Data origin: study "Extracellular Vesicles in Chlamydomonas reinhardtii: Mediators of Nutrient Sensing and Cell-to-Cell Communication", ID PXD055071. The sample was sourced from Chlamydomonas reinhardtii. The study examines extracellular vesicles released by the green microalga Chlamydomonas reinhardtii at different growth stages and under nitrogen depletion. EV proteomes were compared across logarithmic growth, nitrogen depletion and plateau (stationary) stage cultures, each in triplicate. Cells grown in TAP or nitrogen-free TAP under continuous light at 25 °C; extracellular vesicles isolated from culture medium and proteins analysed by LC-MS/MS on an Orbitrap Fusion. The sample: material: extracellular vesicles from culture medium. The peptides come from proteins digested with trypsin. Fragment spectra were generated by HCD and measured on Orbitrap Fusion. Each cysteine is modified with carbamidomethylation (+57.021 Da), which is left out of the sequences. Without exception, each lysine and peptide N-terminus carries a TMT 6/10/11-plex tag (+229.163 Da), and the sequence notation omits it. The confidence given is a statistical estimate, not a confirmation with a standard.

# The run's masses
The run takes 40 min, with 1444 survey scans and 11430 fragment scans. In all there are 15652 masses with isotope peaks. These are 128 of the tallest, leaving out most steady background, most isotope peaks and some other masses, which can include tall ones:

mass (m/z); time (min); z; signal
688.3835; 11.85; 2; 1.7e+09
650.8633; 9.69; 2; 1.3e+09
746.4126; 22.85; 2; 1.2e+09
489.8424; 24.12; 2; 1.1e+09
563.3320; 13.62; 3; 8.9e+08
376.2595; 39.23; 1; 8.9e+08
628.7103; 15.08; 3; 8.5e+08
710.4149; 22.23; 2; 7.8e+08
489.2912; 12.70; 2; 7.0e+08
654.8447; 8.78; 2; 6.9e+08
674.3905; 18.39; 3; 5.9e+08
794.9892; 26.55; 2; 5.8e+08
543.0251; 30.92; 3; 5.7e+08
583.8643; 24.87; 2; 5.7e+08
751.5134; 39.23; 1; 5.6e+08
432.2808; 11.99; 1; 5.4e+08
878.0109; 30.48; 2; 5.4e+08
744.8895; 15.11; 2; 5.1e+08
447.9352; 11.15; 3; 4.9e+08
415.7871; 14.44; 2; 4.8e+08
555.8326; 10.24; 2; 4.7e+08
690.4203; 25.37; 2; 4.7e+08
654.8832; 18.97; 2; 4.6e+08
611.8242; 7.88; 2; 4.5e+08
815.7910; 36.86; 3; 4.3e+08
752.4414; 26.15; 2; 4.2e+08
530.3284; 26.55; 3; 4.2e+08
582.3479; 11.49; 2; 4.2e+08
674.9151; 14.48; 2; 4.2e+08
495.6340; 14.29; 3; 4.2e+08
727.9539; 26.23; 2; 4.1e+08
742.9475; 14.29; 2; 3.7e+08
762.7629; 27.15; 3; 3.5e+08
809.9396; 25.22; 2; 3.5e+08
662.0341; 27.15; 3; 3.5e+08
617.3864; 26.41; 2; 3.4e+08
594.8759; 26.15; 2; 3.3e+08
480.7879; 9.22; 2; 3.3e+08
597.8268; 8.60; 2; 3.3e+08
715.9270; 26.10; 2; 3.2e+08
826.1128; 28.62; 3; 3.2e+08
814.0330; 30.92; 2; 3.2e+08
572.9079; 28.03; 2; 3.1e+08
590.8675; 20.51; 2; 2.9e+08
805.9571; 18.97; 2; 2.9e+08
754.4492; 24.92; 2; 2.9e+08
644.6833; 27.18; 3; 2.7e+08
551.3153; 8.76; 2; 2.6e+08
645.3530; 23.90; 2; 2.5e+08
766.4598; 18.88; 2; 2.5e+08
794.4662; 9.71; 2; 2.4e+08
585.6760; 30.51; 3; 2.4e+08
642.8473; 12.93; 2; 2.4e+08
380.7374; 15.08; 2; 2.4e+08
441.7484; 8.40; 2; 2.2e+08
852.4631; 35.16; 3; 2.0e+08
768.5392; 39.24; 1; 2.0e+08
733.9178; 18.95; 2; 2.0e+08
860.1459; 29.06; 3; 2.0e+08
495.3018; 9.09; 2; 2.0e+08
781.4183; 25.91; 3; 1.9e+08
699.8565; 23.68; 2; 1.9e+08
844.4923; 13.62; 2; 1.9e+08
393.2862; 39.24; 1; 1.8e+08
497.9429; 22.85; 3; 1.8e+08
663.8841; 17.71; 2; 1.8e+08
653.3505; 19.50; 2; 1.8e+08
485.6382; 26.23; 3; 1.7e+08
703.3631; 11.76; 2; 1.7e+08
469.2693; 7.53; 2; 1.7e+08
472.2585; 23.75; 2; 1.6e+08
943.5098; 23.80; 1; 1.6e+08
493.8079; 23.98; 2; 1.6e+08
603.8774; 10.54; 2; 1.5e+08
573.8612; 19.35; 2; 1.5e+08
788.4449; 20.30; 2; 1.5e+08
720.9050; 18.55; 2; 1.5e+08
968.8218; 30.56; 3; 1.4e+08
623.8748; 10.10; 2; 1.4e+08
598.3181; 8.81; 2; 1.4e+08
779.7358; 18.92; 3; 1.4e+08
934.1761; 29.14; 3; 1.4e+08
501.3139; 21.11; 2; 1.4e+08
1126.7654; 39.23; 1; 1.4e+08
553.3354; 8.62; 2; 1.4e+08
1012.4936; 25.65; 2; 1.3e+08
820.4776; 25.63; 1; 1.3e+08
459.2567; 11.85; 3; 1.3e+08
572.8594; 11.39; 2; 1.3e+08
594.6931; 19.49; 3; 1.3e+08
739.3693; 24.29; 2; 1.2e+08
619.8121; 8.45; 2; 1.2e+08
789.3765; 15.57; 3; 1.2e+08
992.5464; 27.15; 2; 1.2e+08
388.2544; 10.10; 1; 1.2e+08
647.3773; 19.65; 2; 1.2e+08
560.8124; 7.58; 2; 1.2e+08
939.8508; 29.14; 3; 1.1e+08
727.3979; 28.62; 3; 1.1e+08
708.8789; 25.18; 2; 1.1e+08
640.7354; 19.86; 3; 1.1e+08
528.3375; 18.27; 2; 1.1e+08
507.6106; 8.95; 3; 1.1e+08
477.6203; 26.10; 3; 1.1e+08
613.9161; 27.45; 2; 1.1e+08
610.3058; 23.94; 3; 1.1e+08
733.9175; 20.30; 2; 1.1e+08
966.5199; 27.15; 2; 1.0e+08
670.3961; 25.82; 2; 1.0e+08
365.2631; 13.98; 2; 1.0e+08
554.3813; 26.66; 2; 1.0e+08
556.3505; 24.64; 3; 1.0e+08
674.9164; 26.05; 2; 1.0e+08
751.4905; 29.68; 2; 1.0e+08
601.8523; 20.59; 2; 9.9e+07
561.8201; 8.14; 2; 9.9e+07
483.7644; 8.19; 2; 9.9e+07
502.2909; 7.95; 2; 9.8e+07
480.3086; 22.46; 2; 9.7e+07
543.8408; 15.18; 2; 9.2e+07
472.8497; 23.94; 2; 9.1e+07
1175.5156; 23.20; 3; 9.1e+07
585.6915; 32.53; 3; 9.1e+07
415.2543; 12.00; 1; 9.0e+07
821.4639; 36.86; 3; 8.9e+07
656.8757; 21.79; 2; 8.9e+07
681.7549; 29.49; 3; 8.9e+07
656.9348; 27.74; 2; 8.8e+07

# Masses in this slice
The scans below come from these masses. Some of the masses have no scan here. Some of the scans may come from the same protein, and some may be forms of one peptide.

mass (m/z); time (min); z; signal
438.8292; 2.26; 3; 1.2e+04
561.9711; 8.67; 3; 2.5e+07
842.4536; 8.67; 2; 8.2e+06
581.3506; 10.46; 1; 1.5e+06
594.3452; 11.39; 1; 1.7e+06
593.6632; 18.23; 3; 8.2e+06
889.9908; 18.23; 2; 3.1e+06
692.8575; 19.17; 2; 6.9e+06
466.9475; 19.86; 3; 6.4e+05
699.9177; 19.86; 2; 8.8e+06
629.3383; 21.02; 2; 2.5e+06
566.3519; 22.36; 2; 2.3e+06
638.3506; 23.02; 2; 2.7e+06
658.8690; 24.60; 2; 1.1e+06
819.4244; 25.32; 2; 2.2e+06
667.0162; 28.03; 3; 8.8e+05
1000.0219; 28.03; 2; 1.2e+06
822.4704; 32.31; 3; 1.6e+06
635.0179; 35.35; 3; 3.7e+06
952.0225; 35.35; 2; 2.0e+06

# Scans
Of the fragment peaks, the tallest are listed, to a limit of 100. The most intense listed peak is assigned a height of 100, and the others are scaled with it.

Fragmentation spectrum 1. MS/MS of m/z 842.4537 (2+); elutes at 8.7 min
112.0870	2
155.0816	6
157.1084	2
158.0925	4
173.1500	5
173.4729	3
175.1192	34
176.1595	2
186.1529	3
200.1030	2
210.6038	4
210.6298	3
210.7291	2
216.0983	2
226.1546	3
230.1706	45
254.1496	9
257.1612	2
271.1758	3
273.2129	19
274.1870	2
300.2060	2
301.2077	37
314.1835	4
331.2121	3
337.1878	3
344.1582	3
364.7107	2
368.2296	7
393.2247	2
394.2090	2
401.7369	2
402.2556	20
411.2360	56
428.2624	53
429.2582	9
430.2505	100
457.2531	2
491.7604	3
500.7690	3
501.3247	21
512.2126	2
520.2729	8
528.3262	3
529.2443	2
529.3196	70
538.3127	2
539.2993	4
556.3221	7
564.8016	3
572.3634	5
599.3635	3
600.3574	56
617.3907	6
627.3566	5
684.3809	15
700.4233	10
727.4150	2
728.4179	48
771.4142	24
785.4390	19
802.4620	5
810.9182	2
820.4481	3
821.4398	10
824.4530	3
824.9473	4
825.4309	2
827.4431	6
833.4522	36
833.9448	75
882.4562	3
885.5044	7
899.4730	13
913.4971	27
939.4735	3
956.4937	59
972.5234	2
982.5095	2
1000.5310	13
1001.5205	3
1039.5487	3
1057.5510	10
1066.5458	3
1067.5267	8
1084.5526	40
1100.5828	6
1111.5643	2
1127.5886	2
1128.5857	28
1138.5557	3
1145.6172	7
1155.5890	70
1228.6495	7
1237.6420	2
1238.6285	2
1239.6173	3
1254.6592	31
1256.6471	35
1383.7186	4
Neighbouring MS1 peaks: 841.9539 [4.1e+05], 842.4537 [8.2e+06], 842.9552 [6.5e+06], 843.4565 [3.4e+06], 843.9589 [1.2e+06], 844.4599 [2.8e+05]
Proposed sequence: AEVAQGQSGAQPGVR (almost certain, 99%)
Source protein: BRO1 domain-containing protein (CHLRE_01g004350v5, A0A2K3E4X9)
Fragment assignments: imm R-NH3 (112.09); internal-PG (155.08); y1-H2O (157.11); y1-NH3 (158.09); y1 (175.12); internal-AQ (200.10); internal-QS (216.10); whole tag (230.17); internal-PGV (254.15); y2-NH3 (257.16); a1 (273.21); y2 (274.19); b1 (301.21); y3-NH3 (314.18); y3 (331.21); internal-QSGA (344.16); a2 (402.26); y4-NH3 (411.24); y4 (428.26); b2 (430.25); a3 (501.32); b3 (529.32); y5-NH3 (539.30); y5 (556.32); a4 (572.36); b4 (600.36); y6 (627.36); y7 (684.38); a5 (700.42); b5 (728.42); y8 (771.41); b6 (785.44); parent-H2O^2+ (833.45); parent-NH3^2+ (833.94); a7 (885.50); y9 (899.47); b7 (913.50); y10-NH3 (939.47); y10 (956.49); b8-H2O (982.51); b8 (1000.53); b9-H2O (1039.55); b9 (1057.55); y11-H2O (1066.55); y11-NH3 (1067.53); y11 (1084.55); b10-NH3 (1111.56); b10 (1128.59); y12-NH3 (1138.56); y12 (1155.59); a11 (1228.65); y13-NH3 (1237.64); b11-H2O (1238.63); b11-NH3 (1239.62); y13 (1254.66); b11 (1256.65)

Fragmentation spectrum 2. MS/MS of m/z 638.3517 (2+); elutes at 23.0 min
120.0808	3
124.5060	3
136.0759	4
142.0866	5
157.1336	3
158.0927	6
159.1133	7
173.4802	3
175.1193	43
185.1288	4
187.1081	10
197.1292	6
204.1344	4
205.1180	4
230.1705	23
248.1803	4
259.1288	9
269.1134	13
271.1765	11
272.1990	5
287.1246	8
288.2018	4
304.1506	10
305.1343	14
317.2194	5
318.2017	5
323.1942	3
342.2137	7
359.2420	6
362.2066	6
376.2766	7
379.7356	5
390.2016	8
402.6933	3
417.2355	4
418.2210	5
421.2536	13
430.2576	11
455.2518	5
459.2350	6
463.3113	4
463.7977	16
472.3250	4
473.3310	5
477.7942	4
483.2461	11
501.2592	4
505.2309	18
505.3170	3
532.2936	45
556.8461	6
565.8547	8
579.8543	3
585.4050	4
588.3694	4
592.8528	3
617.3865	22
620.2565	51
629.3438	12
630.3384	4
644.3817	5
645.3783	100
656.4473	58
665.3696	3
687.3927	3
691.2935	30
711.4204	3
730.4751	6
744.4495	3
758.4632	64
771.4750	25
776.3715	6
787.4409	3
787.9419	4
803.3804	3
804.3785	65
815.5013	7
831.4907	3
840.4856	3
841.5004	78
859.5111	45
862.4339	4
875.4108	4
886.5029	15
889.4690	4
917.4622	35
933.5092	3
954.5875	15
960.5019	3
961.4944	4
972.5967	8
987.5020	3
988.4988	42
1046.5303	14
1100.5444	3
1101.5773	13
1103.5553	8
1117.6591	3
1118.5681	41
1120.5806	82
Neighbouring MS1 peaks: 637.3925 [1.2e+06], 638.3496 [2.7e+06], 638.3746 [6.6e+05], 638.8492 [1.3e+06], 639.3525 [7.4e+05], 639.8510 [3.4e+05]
Proposed sequence: CDDALLALR (almost certain, 99%)
Source protein: AAA+ ATPase domain-containing protein (CHLRE_17g747247v5, A0A2K3CS49)
Fragment assignments: y1-NH3 (158.09); y1 (175.12); whole tag (230.17); y2-NH3 (271.18); y2 (288.20); y3-NH3 (342.21); y3 (359.24); a1 (362.21); b1 (390.20); y4 (472.33); b2 (505.23); y5 (585.41); b3 (620.26); parent-H2O^2+ (629.34); y6 (656.45); b4 (691.29); y7 (771.48); b5 (804.38); y8 (886.50); a6 (889.47); b6 (917.46); a7 (960.50); b7 (988.50); b8 (1101.58)

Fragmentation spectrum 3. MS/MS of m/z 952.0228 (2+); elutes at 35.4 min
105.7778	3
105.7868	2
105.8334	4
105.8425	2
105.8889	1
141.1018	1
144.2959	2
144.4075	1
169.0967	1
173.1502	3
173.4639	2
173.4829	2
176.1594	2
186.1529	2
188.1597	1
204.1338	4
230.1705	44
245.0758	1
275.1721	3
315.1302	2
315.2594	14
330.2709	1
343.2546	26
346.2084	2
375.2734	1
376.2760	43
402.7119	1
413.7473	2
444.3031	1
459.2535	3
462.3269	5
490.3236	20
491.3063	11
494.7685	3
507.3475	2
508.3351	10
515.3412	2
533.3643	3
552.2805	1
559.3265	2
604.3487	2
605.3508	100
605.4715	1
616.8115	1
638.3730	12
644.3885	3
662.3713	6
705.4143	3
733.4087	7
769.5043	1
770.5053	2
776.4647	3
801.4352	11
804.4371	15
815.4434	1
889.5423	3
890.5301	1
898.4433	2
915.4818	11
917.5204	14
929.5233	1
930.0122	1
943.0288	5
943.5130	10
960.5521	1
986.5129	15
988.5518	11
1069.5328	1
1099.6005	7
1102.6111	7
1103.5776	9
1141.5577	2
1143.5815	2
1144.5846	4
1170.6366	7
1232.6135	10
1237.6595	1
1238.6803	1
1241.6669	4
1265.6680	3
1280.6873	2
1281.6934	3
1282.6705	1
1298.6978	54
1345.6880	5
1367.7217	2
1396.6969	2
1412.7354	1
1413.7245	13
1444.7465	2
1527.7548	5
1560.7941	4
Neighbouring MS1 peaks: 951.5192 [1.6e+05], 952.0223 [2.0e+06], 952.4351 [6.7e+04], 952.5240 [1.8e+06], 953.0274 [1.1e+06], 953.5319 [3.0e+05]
Proposed sequence: LFN[Deamidated]GAALANYFDK (almost certain, 99%)
Source protein: BRO1 domain-containing protein (CHLRE_01g004350v5, A0A2K3E4X9)
Fragment assignments: whole tag (230.17); internal-N[Deamidated]GAA (315.13); a1 (315.26); b1 (343.25); y1 (376.28); a2 (462.33); b2 (490.32); y2 (491.31); b3 (605.35); y3 (638.37); b4 (662.37); a5 (705.41); b5 (733.41); y4 (801.44); b6 (804.44); y5-NH3 (898.44); y5 (915.48); b7 (917.52); parent-H2O^2+ (943.03); parent-NH3^2+ (943.51); y6 (986.51); y7 (1099.60); b9 (1102.61); y8 (1170.64); y9 (1241.67); b10 (1265.67); y10-H2O (1280.69); y10 (1298.70); y11-NH3 (1396.70); b11 (1412.74); y11 (1413.72); b12 (1527.75); y12 (1560.79)

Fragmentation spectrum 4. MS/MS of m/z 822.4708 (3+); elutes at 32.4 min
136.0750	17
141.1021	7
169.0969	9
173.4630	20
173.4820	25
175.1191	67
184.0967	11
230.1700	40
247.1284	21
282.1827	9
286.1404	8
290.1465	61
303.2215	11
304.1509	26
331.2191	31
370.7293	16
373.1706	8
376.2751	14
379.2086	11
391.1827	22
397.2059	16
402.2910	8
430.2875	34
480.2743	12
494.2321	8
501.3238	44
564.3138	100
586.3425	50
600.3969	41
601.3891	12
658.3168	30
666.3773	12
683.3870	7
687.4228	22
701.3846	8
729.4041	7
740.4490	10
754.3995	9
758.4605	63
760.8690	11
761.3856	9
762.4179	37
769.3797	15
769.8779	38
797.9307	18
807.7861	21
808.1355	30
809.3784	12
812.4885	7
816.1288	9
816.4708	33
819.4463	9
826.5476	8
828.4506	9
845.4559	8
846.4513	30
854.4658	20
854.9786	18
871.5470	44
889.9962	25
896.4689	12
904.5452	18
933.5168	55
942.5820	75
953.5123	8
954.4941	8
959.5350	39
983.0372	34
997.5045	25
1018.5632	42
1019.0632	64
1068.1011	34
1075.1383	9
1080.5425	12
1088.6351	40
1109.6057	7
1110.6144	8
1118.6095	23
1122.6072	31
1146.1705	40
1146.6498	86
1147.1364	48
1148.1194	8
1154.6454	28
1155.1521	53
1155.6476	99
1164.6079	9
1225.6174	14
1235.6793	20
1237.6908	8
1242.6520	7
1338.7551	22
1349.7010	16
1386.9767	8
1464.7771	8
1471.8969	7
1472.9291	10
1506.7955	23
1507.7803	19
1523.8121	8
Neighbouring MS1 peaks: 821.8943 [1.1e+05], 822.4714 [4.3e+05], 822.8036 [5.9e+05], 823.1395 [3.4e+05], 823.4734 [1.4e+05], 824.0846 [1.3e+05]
Proposed sequence: TVAVSALAPALDLTVRPAAEDR (almost certain, 99%)
Source protein: AAA+ ATPase domain-containing protein (CHLRE_17g747247v5, A0A2K3CS49)
Fragment assignments: internal-AP-CO (141.10); internal-AP (169.10); y1 (175.12); whole tag (230.17); internal-LAP (282.18); y2 (290.15); a1 (303.22); b1 (331.22); internal-PALD (397.21); a2 (402.29); b2 (430.29); b3 (501.32); y10^2+ (564.31); b4 (600.40); y6 (658.32); b5 (687.42); b6-H2O (740.45); b6 (758.46); y14^2+ (762.42); y15^2+ (797.93); parent-H2O^3+ (816.47); y16-H2O^2+ (845.46); y16^2+ (854.47); b7 (871.55); y17^2+ (890.00); y8-NH3 (896.47); b16^2+ (904.55); y18^2+ (933.52); b8 (942.58); y19^2+ (983.04); y9-NH3 (997.50); y20^2+ (1018.56); y20^2+ isotope (1019.06); y21^2+ (1068.10); b20^2+ (1088.64); y10-H2O (1109.61); y10-H2O isotope (1110.61); y11-NH3 (1225.62); y11 (1242.65); y14-NH3 (1506.80); y14 (1523.81)

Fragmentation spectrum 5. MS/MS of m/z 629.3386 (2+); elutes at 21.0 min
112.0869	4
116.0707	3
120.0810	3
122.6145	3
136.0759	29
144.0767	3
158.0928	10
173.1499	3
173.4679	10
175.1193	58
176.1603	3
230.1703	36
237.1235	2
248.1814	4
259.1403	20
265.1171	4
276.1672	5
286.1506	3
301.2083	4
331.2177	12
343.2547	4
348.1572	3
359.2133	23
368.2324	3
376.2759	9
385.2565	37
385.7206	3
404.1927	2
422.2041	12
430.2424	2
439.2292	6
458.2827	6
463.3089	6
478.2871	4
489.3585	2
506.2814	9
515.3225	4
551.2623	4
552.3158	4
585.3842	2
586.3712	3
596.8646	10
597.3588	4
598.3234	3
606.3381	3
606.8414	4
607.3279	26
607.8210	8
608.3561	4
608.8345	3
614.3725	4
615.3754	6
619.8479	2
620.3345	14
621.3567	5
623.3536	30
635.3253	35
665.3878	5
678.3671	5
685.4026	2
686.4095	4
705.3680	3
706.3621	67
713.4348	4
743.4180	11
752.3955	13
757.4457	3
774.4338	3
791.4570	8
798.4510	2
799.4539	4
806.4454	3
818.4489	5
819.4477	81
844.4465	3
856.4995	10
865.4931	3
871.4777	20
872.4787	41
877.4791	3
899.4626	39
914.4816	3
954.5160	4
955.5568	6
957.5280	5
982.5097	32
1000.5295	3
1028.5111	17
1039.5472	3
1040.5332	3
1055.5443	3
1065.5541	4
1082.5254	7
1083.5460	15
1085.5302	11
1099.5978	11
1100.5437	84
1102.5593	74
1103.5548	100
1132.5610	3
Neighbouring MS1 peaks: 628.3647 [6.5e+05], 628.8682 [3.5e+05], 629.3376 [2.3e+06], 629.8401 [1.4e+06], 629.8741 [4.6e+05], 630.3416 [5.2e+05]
Proposed sequence: EFEALYTR (almost certain, 99%)
Source protein: arginine--tRNA ligase (CHLRE_03g143887v5, A0A2K3DV46)
Fragment assignments: imm R-NH3 (112.09); imm F (120.08); imm Y (136.08); y1-NH3 (158.09); y1 (175.12); whole tag (230.17); internal-YT-CO (237.12); y2-NH3 (259.14); internal-YT (265.12); y2 (276.17); a1 (331.22); internal-FEA (348.16); b1 (359.21); y3-NH3 (422.20); y3 (439.23); a2 (478.29); b2 (506.28); y4 (552.32); a3 (607.33); parent-H2O^2+ (620.33); y5 (623.35); b3 (635.33); a4 (678.37); b4 (706.36); y6 (752.40); a5 (791.46); b5 (819.45); y7 (899.46); a6 (954.52); b6 (982.51); b7-H2O (1065.55)
Likely also present: LDGVAADPLR/2 at m/z 628.37, with y3 (385.26); b2 (458.28); b4 (614.37); y8 (798.45); b7 (871.48)

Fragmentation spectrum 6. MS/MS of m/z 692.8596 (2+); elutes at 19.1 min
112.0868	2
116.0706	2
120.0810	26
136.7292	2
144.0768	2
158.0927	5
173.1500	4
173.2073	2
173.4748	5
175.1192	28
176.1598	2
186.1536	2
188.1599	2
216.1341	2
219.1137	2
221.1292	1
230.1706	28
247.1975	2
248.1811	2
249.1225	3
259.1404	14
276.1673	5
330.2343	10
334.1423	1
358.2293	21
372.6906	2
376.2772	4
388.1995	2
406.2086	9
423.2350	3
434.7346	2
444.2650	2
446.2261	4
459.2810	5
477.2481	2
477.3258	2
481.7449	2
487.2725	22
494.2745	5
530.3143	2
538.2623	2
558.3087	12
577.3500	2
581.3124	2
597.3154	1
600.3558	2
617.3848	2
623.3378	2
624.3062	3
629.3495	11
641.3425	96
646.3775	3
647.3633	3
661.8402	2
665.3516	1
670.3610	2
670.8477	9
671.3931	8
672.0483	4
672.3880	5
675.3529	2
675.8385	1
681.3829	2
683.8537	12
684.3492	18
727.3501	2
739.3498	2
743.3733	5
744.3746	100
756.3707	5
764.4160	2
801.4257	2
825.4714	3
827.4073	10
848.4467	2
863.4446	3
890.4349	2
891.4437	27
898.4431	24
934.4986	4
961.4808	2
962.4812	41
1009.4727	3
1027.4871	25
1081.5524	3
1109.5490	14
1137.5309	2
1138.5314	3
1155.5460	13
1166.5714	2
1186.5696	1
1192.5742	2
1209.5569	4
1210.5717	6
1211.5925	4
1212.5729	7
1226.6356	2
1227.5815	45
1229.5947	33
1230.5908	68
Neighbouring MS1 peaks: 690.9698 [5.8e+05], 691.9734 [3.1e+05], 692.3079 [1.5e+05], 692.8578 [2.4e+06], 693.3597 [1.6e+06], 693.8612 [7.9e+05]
Proposed sequence: QEAADFAFTR (almost certain, 99%)
Source protein: BRO1 domain-containing protein (CHLRE_01g004350v5, A0A2K3E4X9)
Fragment assignments: imm R-NH3 (112.09); imm F (120.08); y1-NH3 (158.09); y1 (175.12); internal-FA (219.11); internal-FT-CO (221.13); whole tag (230.17); internal-FT (249.12); y2-NH3 (259.14); y2 (276.17); a1 (330.23); internal-ADF (334.14); b1 (358.23); y3-NH3 (406.21); y3 (423.24); a2 (459.28); y4-NH3 (477.25); b2 (487.27); y4 (494.27); a3 (530.31); b3 (558.31); y5-H2O (623.34); b4 (629.35); y5 (641.34); parent-H2O^2+ (683.85); parent-NH3^2+ (684.35); b5-NH3 (727.35); y6-NH3 (739.35); b5 (744.37); y6 (756.37); y7 (827.41); a6 (863.44); b6 (891.44); y8 (898.44); b7 (962.48); y9-H2O (1009.47); y9 (1027.49); a8 (1081.55); b8 (1109.55)

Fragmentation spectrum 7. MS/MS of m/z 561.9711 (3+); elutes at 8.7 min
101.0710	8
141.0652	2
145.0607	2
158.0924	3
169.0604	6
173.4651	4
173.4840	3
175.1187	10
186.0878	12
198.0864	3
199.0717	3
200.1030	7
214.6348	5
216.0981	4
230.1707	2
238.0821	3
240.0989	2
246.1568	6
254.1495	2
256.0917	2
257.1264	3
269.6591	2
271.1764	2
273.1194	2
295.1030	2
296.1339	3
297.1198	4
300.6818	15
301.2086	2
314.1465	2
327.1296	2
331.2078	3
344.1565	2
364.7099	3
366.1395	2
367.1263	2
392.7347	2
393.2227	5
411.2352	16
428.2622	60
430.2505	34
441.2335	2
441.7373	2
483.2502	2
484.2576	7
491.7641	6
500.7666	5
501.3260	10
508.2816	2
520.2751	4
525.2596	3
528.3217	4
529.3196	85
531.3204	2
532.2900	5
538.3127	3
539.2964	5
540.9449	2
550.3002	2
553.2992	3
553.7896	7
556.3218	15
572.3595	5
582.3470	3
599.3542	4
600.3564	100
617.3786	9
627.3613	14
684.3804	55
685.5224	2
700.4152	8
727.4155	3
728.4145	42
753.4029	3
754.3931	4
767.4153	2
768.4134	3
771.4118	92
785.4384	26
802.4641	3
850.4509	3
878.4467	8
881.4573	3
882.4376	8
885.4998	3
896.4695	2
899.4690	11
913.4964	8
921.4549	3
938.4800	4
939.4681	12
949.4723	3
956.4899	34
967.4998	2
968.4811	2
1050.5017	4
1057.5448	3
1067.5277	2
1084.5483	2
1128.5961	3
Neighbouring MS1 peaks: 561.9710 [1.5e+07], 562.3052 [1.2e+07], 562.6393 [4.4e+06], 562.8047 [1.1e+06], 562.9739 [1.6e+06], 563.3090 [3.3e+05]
The same neutral mass as scan 1, at another charge and at about the same time. Recurring here: scan 1's y4, y5, y6, y7, y8, y9, y10 and y11.
Proposed sequence: AEVAQGQSGAQPGVR (almost certain, 99%)
Source protein: BRO1 domain-containing protein (CHLRE_01g004350v5, A0A2K3E4X9)
Fragment assignments: imm Q (101.07); internal-SG (145.06); y1-NH3 (158.09); y1 (175.12); internal-QG (186.09); internal-QS-H2O (198.09); internal-AQ (200.10); y4^2+ (214.63); internal-QS (216.10); whole tag (230.17); internal-PGV (254.15); internal-AQG (257.13); internal-GQS (273.12); b1 (301.21); internal-QGQ (314.15); y3 (331.21); internal-QSGA (344.16); y4-NH3 (411.24); y4 (428.26); b2 (430.25); y9-H2O^2+ (441.23); y9-H2O^2+ isotope (441.74); a3 (501.33); b3 (529.32); y5-NH3 (539.30); y5 (556.32); a4 (572.36); b4-H2O (582.35); b4 (600.36); y6 (627.36); y7 (684.38); a5 (700.42); b5 (728.41); y8-H2O (753.40); y8-NH3 (754.39); b6-NH3 (768.41); y8 (771.41); b6 (785.44); y9-H2O (881.46); y9-NH3 (882.44); a7 (885.50); b7-NH3 (896.47); y9 (899.47); b7 (913.50); y10-H2O (938.48); y10-NH3 (939.47); y10 (956.49); b9 (1057.54); y11-NH3 (1067.53); y11 (1084.55); b10 (1128.60)

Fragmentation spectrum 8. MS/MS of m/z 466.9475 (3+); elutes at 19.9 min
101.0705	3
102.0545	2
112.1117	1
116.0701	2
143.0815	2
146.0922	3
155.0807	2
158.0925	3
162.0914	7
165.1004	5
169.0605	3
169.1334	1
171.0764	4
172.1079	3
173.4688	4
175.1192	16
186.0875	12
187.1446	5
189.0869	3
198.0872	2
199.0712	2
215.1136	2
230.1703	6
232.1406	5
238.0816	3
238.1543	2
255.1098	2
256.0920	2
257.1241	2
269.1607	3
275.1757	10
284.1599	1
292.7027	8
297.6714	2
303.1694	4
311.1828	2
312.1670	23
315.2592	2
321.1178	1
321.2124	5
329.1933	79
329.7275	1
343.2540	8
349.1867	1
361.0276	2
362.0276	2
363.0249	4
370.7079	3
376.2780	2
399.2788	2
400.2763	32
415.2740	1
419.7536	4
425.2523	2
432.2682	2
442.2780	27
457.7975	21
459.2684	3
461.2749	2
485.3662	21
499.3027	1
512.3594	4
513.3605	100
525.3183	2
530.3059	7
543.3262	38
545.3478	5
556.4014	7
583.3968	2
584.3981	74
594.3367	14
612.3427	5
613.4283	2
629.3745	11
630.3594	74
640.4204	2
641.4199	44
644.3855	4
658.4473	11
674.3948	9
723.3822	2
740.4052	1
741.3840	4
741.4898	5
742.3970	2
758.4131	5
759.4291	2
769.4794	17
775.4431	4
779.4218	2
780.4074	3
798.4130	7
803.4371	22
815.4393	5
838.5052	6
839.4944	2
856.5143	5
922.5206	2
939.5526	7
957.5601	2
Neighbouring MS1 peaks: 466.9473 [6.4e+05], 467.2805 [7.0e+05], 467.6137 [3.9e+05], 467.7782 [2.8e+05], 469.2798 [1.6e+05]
Proposed sequence: LGLAGQSTLPGR (almost certain, 99%)
Source protein: AAA+ ATPase domain-containing protein (CHLRE_17g747247v5, A0A2K3CS49)
Fragment assignments: imm Q (101.07); internal-PG (155.08); y1-NH3 (158.09); y3^2+ (165.10); internal-ST-H2O (171.08); y1 (175.12); internal-GQ (186.09); internal-ST (189.09); y2-NH3 (215.11); whole tag (230.17); y2 (232.14); internal-AGQ (257.12); y3-H2O (311.18); y3-NH3 (312.17); a1 (315.26); y3 (329.19); b1 (343.25); y7-H2O^2+ (370.71); b2 (400.28); y4-NH3 (425.25); y4 (442.28); parent-NH3^3+ (461.27); a3 (485.37); b3 (513.36); y5-H2O (525.32); y5 (543.33); a4 (556.40); b4 (584.40); y6-H2O (612.34); a5 (613.43); y6 (630.36); b5 (641.42); y7-H2O (740.41); y7-NH3 (741.38); y7 (758.41); b6 (769.48); y8-NH3 (798.41); y8 (815.44); b7-H2O (838.51); b7 (856.51); b8-H2O (939.55); b8 (957.56)

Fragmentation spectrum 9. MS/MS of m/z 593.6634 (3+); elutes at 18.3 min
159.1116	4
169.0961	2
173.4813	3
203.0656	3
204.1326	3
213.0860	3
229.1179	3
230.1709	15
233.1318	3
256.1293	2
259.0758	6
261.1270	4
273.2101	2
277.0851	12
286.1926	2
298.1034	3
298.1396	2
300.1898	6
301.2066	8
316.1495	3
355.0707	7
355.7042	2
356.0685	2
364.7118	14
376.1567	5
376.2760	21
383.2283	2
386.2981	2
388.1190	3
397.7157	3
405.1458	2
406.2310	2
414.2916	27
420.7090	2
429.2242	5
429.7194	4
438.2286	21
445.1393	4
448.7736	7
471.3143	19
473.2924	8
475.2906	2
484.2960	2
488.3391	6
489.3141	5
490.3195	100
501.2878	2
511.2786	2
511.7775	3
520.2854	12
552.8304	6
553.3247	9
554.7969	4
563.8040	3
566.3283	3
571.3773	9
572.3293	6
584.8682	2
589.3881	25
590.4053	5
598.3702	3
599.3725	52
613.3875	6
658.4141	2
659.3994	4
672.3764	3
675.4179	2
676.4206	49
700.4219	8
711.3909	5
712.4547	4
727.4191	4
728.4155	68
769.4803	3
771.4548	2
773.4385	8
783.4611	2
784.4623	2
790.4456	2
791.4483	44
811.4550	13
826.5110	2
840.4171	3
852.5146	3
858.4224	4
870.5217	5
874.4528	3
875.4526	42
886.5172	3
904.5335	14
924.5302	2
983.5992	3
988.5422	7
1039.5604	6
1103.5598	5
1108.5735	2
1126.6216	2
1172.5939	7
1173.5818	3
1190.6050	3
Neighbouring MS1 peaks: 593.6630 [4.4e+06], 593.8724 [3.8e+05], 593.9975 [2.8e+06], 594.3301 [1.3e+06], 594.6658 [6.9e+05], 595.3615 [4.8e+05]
Proposed sequence: AIGQEM[Oxidation]LDSVNK (almost certain, 99%)
Source protein: BRO1 domain-containing protein (CHLRE_01g004350v5, A0A2K3E4X9)
Fragment assignments: internal-DS (203.07); internal-LD (229.12); whole tag (230.17); internal-M[Oxidation]L-CO (233.13); internal-EM[Oxidation]-H2O (259.08); internal-M[Oxidation]L (261.13); a1 (273.21); internal-EM[Oxidation] (277.09); internal-LDS-H2O (298.14); b1 (301.21); internal-LDS (316.15); internal-M[Oxidation]LD (376.16); y1 (376.28); a2 (386.30); internal-QEM[Oxidation] (405.15); b2 (414.29); b3 (471.31); y2-NH3 (473.29); y2 (490.32); y3-H2O (571.38); parent-CH4SO^3+ (572.33); y3 (589.39); b4 (599.37); y4-H2O (658.41); y4-NH3 (659.40); y4 (676.42); a5 (700.42); b5-NH3 (711.39); b5 (728.42); y5-H2O (773.44); y5 (791.45); b6-CH4SO (811.46); b6-NH3 (858.42); b6 (875.45); y6-H2O (886.52); y6 (904.53); b7 (988.54); b8-CH4SO (1039.56); b8 (1103.56); b9-H2O (1172.59); b9 (1190.61)

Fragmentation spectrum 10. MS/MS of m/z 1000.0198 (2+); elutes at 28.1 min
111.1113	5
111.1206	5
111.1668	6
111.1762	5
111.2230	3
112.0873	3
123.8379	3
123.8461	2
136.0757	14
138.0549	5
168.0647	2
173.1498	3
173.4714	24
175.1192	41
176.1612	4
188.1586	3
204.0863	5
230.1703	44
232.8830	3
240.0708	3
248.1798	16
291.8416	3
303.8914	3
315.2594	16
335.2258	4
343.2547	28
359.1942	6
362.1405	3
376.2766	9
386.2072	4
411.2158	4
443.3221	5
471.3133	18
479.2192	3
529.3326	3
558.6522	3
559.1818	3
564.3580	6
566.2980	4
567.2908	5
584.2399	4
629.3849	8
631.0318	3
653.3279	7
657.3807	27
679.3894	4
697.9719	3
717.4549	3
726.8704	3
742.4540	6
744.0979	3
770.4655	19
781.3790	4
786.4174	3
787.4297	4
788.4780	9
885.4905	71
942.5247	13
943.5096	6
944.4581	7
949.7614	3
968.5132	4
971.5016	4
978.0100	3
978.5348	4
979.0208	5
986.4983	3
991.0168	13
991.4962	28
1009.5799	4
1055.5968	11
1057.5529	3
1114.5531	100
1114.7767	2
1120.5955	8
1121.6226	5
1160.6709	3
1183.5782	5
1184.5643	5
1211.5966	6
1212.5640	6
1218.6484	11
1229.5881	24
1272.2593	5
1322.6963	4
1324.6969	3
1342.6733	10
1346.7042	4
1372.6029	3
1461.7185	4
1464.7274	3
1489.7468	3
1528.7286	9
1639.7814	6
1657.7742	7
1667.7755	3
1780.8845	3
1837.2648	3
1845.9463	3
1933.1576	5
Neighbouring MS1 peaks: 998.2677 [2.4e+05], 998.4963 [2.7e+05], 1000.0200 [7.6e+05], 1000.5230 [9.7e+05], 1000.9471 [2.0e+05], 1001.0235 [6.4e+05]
Proposed sequence: LQGELN[Deamidated]GLYQSYLDR (almost certain, 99%)
Source protein: Uncharacterized protein (CHLRE_17g721250v5, A0A2K3CQB1)
Fragment assignments: imm R-NH3 (112.09); imm Y (136.08); y1 (175.12); whole tag (230.17); a1 (315.26); b1 (343.25); y3-NH3 (386.21); a2 (443.32); b2 (471.31); y4 (566.30); a4 (629.38); y5 (653.33); b4 (657.38); b5 (770.47); y6 (781.38); b6 (885.49); b7 (942.52); y7 (944.46); parent-H2O^2+ (991.02); parent-NH3^2+ (991.50); b8 (1055.60); y9 (1114.55); y10-NH3 (1212.56); b9 (1218.65); y10 (1229.59); y11 (1342.67); b10 (1346.70); y13 (1528.73); y14-NH3 (1639.78)

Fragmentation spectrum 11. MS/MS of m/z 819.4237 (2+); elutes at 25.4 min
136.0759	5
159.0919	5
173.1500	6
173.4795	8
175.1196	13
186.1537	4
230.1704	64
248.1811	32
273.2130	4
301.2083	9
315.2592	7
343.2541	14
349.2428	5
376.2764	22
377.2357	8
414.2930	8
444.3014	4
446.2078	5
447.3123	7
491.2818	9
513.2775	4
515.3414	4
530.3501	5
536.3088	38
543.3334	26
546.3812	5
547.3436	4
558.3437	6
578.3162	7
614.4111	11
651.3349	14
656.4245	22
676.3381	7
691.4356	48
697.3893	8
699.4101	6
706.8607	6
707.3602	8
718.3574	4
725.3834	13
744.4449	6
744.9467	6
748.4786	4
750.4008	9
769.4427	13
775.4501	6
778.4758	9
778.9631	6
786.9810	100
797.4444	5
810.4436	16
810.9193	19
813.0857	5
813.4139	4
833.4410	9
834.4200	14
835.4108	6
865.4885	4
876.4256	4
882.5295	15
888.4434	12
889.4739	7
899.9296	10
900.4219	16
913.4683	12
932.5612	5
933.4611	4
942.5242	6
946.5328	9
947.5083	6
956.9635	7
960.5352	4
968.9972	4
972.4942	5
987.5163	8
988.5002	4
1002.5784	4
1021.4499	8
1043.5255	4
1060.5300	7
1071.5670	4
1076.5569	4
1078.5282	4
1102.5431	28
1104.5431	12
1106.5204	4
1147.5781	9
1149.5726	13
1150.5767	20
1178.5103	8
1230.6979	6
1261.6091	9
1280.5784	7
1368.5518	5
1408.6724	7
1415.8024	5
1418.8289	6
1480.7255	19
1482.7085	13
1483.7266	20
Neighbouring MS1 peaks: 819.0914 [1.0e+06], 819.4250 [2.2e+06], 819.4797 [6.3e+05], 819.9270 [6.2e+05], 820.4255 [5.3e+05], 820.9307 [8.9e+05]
Proposed sequence: FNSFYVDCK (almost certain, 99%)
Source protein: arginine--tRNA ligase (CHLRE_03g143887v5, A0A2K3DV46)
Fragment assignments: imm Y (136.08); whole tag (230.17); a1 (349.24); y1 (376.28); b1 (377.24); b2 (491.28); y2 (536.31); b3 (578.32); y3 (651.33); a4 (697.39); b4 (725.38); y4 (750.40); parent-NH3^2+ (810.92); b5 (888.44); y5 (913.47); b6 (987.52); y6 (1060.53); b7 (1102.54); y7 (1147.58); y8 (1261.61)

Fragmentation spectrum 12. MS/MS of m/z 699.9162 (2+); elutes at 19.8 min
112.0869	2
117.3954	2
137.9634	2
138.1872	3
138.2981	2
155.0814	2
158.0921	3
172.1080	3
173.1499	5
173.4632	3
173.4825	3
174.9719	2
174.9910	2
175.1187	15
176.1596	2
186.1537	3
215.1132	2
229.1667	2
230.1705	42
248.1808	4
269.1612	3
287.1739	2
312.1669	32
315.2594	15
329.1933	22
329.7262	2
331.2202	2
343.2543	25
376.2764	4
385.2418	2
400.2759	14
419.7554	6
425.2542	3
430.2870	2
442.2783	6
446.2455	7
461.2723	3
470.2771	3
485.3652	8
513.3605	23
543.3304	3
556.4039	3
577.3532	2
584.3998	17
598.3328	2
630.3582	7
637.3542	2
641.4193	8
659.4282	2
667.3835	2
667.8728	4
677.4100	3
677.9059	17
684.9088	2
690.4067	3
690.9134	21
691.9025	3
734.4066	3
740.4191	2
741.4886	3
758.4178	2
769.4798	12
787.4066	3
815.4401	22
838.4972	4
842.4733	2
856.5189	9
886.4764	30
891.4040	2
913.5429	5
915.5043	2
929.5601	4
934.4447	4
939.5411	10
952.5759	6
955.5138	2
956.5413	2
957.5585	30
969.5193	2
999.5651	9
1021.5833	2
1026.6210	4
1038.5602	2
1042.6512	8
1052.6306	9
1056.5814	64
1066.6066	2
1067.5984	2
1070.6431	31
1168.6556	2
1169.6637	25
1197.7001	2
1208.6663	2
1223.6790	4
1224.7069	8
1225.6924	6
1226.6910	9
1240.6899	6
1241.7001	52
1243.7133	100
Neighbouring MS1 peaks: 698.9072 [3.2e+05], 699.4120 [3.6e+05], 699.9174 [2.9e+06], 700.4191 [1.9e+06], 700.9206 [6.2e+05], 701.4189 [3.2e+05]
Same neutral mass as scan 8, at another charge and at about the same time. The peaks in common include scan 8's b8, y1, y3, y4, y5, y6, y7 and y8.
Proposed sequence: LGLAGQSTLPGR (almost certain, 99%)
Source protein: AAA+ ATPase domain-containing protein (CHLRE_17g747247v5, A0A2K3CS49)
Fragment assignments: imm R-NH3 (112.09); internal-PG (155.08); y1-NH3 (158.09); y1 (175.12); y2-NH3 (215.11); whole tag (230.17); y3-NH3 (312.17); a1 (315.26); y3 (329.19); b1 (343.25); b2 (400.28); y4-NH3 (425.25); y4 (442.28); a3 (485.37); b3 (513.36); y5 (543.33); a4 (556.40); b4 (584.40); y6 (630.36); b5 (641.42); parent-H2O^2+ (690.91); a6 (741.49); y7 (758.42); b6 (769.48); y8 (815.44); b7-H2O (838.50); b7 (856.52); y9 (886.48); a8 (929.56); b8-H2O (939.54); b8 (957.56); y10 (999.57); y11-H2O (1038.56); a9 (1042.65); b9-H2O (1052.63); y11 (1056.58); b9 (1070.64); b11 (1224.71)

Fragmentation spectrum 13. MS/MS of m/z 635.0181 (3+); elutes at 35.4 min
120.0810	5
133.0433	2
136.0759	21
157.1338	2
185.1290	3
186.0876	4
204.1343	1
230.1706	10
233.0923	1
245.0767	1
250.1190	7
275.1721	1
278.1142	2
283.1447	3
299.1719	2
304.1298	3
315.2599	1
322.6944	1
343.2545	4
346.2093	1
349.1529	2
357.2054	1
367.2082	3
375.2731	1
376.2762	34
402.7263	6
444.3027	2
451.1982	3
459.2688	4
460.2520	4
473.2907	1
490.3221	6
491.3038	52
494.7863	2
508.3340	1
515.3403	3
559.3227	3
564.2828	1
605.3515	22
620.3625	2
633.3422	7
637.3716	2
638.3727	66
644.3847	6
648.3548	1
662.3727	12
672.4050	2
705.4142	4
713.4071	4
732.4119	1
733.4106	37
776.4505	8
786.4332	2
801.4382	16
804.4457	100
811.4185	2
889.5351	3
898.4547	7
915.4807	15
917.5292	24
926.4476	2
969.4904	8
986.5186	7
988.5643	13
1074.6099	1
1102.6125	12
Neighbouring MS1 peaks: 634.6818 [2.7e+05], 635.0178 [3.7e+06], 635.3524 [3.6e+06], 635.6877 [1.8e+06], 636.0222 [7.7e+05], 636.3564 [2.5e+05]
The same neutral mass as scan 3, at another charge and at about the same time. The peaks in common include scan 3's b7, b9, y1, y2, y3, y4, y5 and y6.
Proposed sequence: LFN[Deamidated]GAALANYFDK (almost certain, 99%)
Source protein: BRO1 domain-containing protein (CHLRE_01g004350v5, A0A2K3E4X9)
Fragment assignments: imm F (120.08); imm Y (136.08); internal-AL-CO (157.13); internal-AL (185.13); internal-AN (186.09); whole tag (230.17); internal-NY-CO (250.12); internal-NY (278.11); internal-LAN (299.17); a1 (315.26); b1 (343.25); internal-ANY (349.15); y1 (376.28); y2-H2O (473.29); b2 (490.32); y2 (491.30); b3 (605.35); y3-H2O (620.36); y3 (638.37); b4 (662.37); a5 (705.41); b5 (733.41); a6 (776.45); b6-H2O (786.43); y4 (801.44); b6 (804.45); a7 (889.54); y5-NH3 (898.45); y5 (915.48); b7 (917.53); y6-NH3 (969.49); y6 (986.52); b8 (988.56); a9 (1074.61); b9 (1102.61)

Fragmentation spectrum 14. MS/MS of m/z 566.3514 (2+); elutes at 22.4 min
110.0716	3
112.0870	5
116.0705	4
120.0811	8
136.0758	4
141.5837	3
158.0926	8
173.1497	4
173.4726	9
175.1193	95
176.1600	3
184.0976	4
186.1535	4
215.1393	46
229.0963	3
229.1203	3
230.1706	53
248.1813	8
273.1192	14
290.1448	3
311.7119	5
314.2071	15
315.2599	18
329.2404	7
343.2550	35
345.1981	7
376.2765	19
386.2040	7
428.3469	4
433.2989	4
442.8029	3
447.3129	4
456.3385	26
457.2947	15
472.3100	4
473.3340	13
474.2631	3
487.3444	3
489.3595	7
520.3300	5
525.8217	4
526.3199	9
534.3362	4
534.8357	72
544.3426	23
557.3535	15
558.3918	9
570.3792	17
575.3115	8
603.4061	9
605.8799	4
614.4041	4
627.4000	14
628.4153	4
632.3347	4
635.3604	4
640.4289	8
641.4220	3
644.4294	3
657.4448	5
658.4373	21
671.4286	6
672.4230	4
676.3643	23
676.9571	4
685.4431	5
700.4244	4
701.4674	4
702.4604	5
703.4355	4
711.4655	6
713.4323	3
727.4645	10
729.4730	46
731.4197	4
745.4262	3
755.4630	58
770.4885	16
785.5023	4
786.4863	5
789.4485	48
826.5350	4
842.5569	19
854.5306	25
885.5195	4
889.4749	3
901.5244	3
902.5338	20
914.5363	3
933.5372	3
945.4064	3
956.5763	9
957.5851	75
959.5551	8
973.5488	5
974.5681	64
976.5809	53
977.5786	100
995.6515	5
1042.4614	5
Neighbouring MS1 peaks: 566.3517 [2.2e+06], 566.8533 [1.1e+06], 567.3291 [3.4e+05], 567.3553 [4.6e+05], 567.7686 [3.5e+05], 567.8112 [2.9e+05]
Proposed sequence: LITTALDR (almost certain, 99%)
Source protein: MI domain-containing protein (CHLRE_09g415800v5, A0A2K3DG12)
Fragment assignments: imm R-NH3 (112.09); y1-NH3 (158.09); y1 (175.12); whole tag (230.17); y2-NH3 (273.12); y2 (290.14); a1 (315.26); b1 (343.26); y3-NH3 (386.20); a2 (428.35); b2 (456.34); y4 (474.26); y5 (575.31); b4-H2O (640.43); b4 (658.44); y6 (676.36); b5-H2O (711.47); b5 (729.47); y7 (789.45); b6 (842.56); b7 (957.59)

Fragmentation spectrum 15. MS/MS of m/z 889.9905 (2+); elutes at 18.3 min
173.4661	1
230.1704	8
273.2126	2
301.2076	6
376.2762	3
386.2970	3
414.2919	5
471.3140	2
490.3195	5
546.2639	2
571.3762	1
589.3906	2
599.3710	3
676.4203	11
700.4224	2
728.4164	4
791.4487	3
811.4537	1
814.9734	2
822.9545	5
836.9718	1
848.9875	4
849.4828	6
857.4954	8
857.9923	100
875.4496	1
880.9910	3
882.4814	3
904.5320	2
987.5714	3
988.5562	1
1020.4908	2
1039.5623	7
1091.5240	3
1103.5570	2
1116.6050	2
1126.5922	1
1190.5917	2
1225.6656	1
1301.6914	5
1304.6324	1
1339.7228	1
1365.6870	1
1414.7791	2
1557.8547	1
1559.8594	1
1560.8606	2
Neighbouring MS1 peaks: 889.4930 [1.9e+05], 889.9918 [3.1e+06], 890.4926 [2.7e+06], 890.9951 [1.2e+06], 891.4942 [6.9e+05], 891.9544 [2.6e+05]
Same neutral mass as scan 9, at another charge and at about the same time. Shared peaks include scan 9's b8, b9, y1, y2, y3, y4, y5 and y6.
Proposed sequence: AIGQEM[Oxidation]LDSVNK (almost certain, 99%)
Source protein: BRO1 domain-containing protein (CHLRE_01g004350v5, A0A2K3E4X9)
Fragment assignments: whole tag (230.17); a1 (273.21); b1 (301.21); y1 (376.28); a2 (386.30); b2 (414.29); b3 (471.31); y2 (490.32); y3-H2O (571.38); y3 (589.39); b4 (599.37); y4 (676.42); a5 (700.42); b5 (728.42); y5 (791.45); b6-CH4SO (811.45); parent-CH4SO^2+ (857.99); b6 (875.45); parent-H2O^2+ (880.99); y6 (904.53); y7-CH4SO (987.57); b8-CH4SO (1039.56); b8 (1103.56); y8-CH4SO (1116.61); b9-CH4SO (1126.59); b9 (1190.59); b10-CH4SO (1225.67); y10-CH4SO (1301.69); y10 (1365.69); y11-CH4SO (1414.78)

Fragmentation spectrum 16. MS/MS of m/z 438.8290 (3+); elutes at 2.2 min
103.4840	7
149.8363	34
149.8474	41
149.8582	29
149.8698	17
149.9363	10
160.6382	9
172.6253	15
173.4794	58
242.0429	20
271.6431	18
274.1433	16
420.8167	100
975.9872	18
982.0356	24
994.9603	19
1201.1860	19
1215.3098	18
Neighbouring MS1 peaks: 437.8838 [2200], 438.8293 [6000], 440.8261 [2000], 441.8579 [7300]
Proposed sequence: not identified

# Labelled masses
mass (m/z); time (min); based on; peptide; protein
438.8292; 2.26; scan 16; not assigned; -
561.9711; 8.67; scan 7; AEVAQGQSGAQPGVR; BRO1 domain-containing protein (A0A2K3E4X9)
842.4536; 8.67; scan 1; AEVAQGQSGAQPGVR; BRO1 domain-containing protein (A0A2K3E4X9)
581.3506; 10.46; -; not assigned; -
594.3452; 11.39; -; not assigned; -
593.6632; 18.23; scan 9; AIGQEM[Oxidation]LDSVNK; BRO1 domain-containing protein (A0A2K3E4X9)
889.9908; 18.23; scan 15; AIGQEM[Oxidation]LDSVNK; BRO1 domain-containing protein (A0A2K3E4X9)
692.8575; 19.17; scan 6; QEAADFAFTR; BRO1 domain-containing protein (A0A2K3E4X9)
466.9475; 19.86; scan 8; LGLAGQSTLPGR; AAA+ ATPase domain-containing protein (A0A2K3CS49)
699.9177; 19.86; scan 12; LGLAGQSTLPGR; AAA+ ATPase domain-containing protein (A0A2K3CS49)
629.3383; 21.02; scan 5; EFEALYTR; arginine--tRNA ligase (A0A2K3DV46)
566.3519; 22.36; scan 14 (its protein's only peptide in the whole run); LITTALDR; MI domain-containing protein (A0A2K3DG12) (rests on one peptide)
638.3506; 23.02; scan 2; CDDALLALR; AAA+ ATPase domain-containing protein (A0A2K3CS49)
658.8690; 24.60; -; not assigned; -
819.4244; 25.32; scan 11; FNSFYVDCK; arginine--tRNA ligase (A0A2K3DV46)
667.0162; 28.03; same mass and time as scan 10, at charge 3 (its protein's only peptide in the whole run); LQGELN[Deamidated]GLYQSYLDR; Uncharacterized protein (A0A2K3CQB1) (rests on one peptide)
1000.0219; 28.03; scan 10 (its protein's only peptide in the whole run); LQGELN[Deamidated]GLYQSYLDR; Uncharacterized protein (A0A2K3CQB1) (rests on one peptide)
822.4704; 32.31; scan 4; TVAVSALAPALDLTVRPAAEDR; AAA+ ATPase domain-containing protein (A0A2K3CS49)
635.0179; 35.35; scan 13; LFN[Deamidated]GAALANYFDK; BRO1 domain-containing protein (A0A2K3E4X9)
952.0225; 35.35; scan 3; LFN[Deamidated]GAALANYFDK; BRO1 domain-containing protein (A0A2K3E4X9)

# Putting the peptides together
- Scans 1, 3, 6, 7, 9, 13 and 15: 4 peptides of BRO1 domain-containing protein (CHLRE_01g004350v5, A0A2K3E4X9). These scans cover residues 53-67, 228-240, 294-305 and 696-705 of its 893 residues.
- Scans 2, 4, 8 and 12: 3 peptides of AAA+ ATPase domain-containing protein (CHLRE_17g747247v5, A0A2K3CS49). These scans cover residues 362-370, 899-910 and 922-943 of its 1846 residues.
- Scans 5 and 11: 2 peptides of arginine--tRNA ligase (CHLRE_03g143887v5, A0A2K3DV46). These scans cover residues 261-268 and 551-559 of its 595 residues.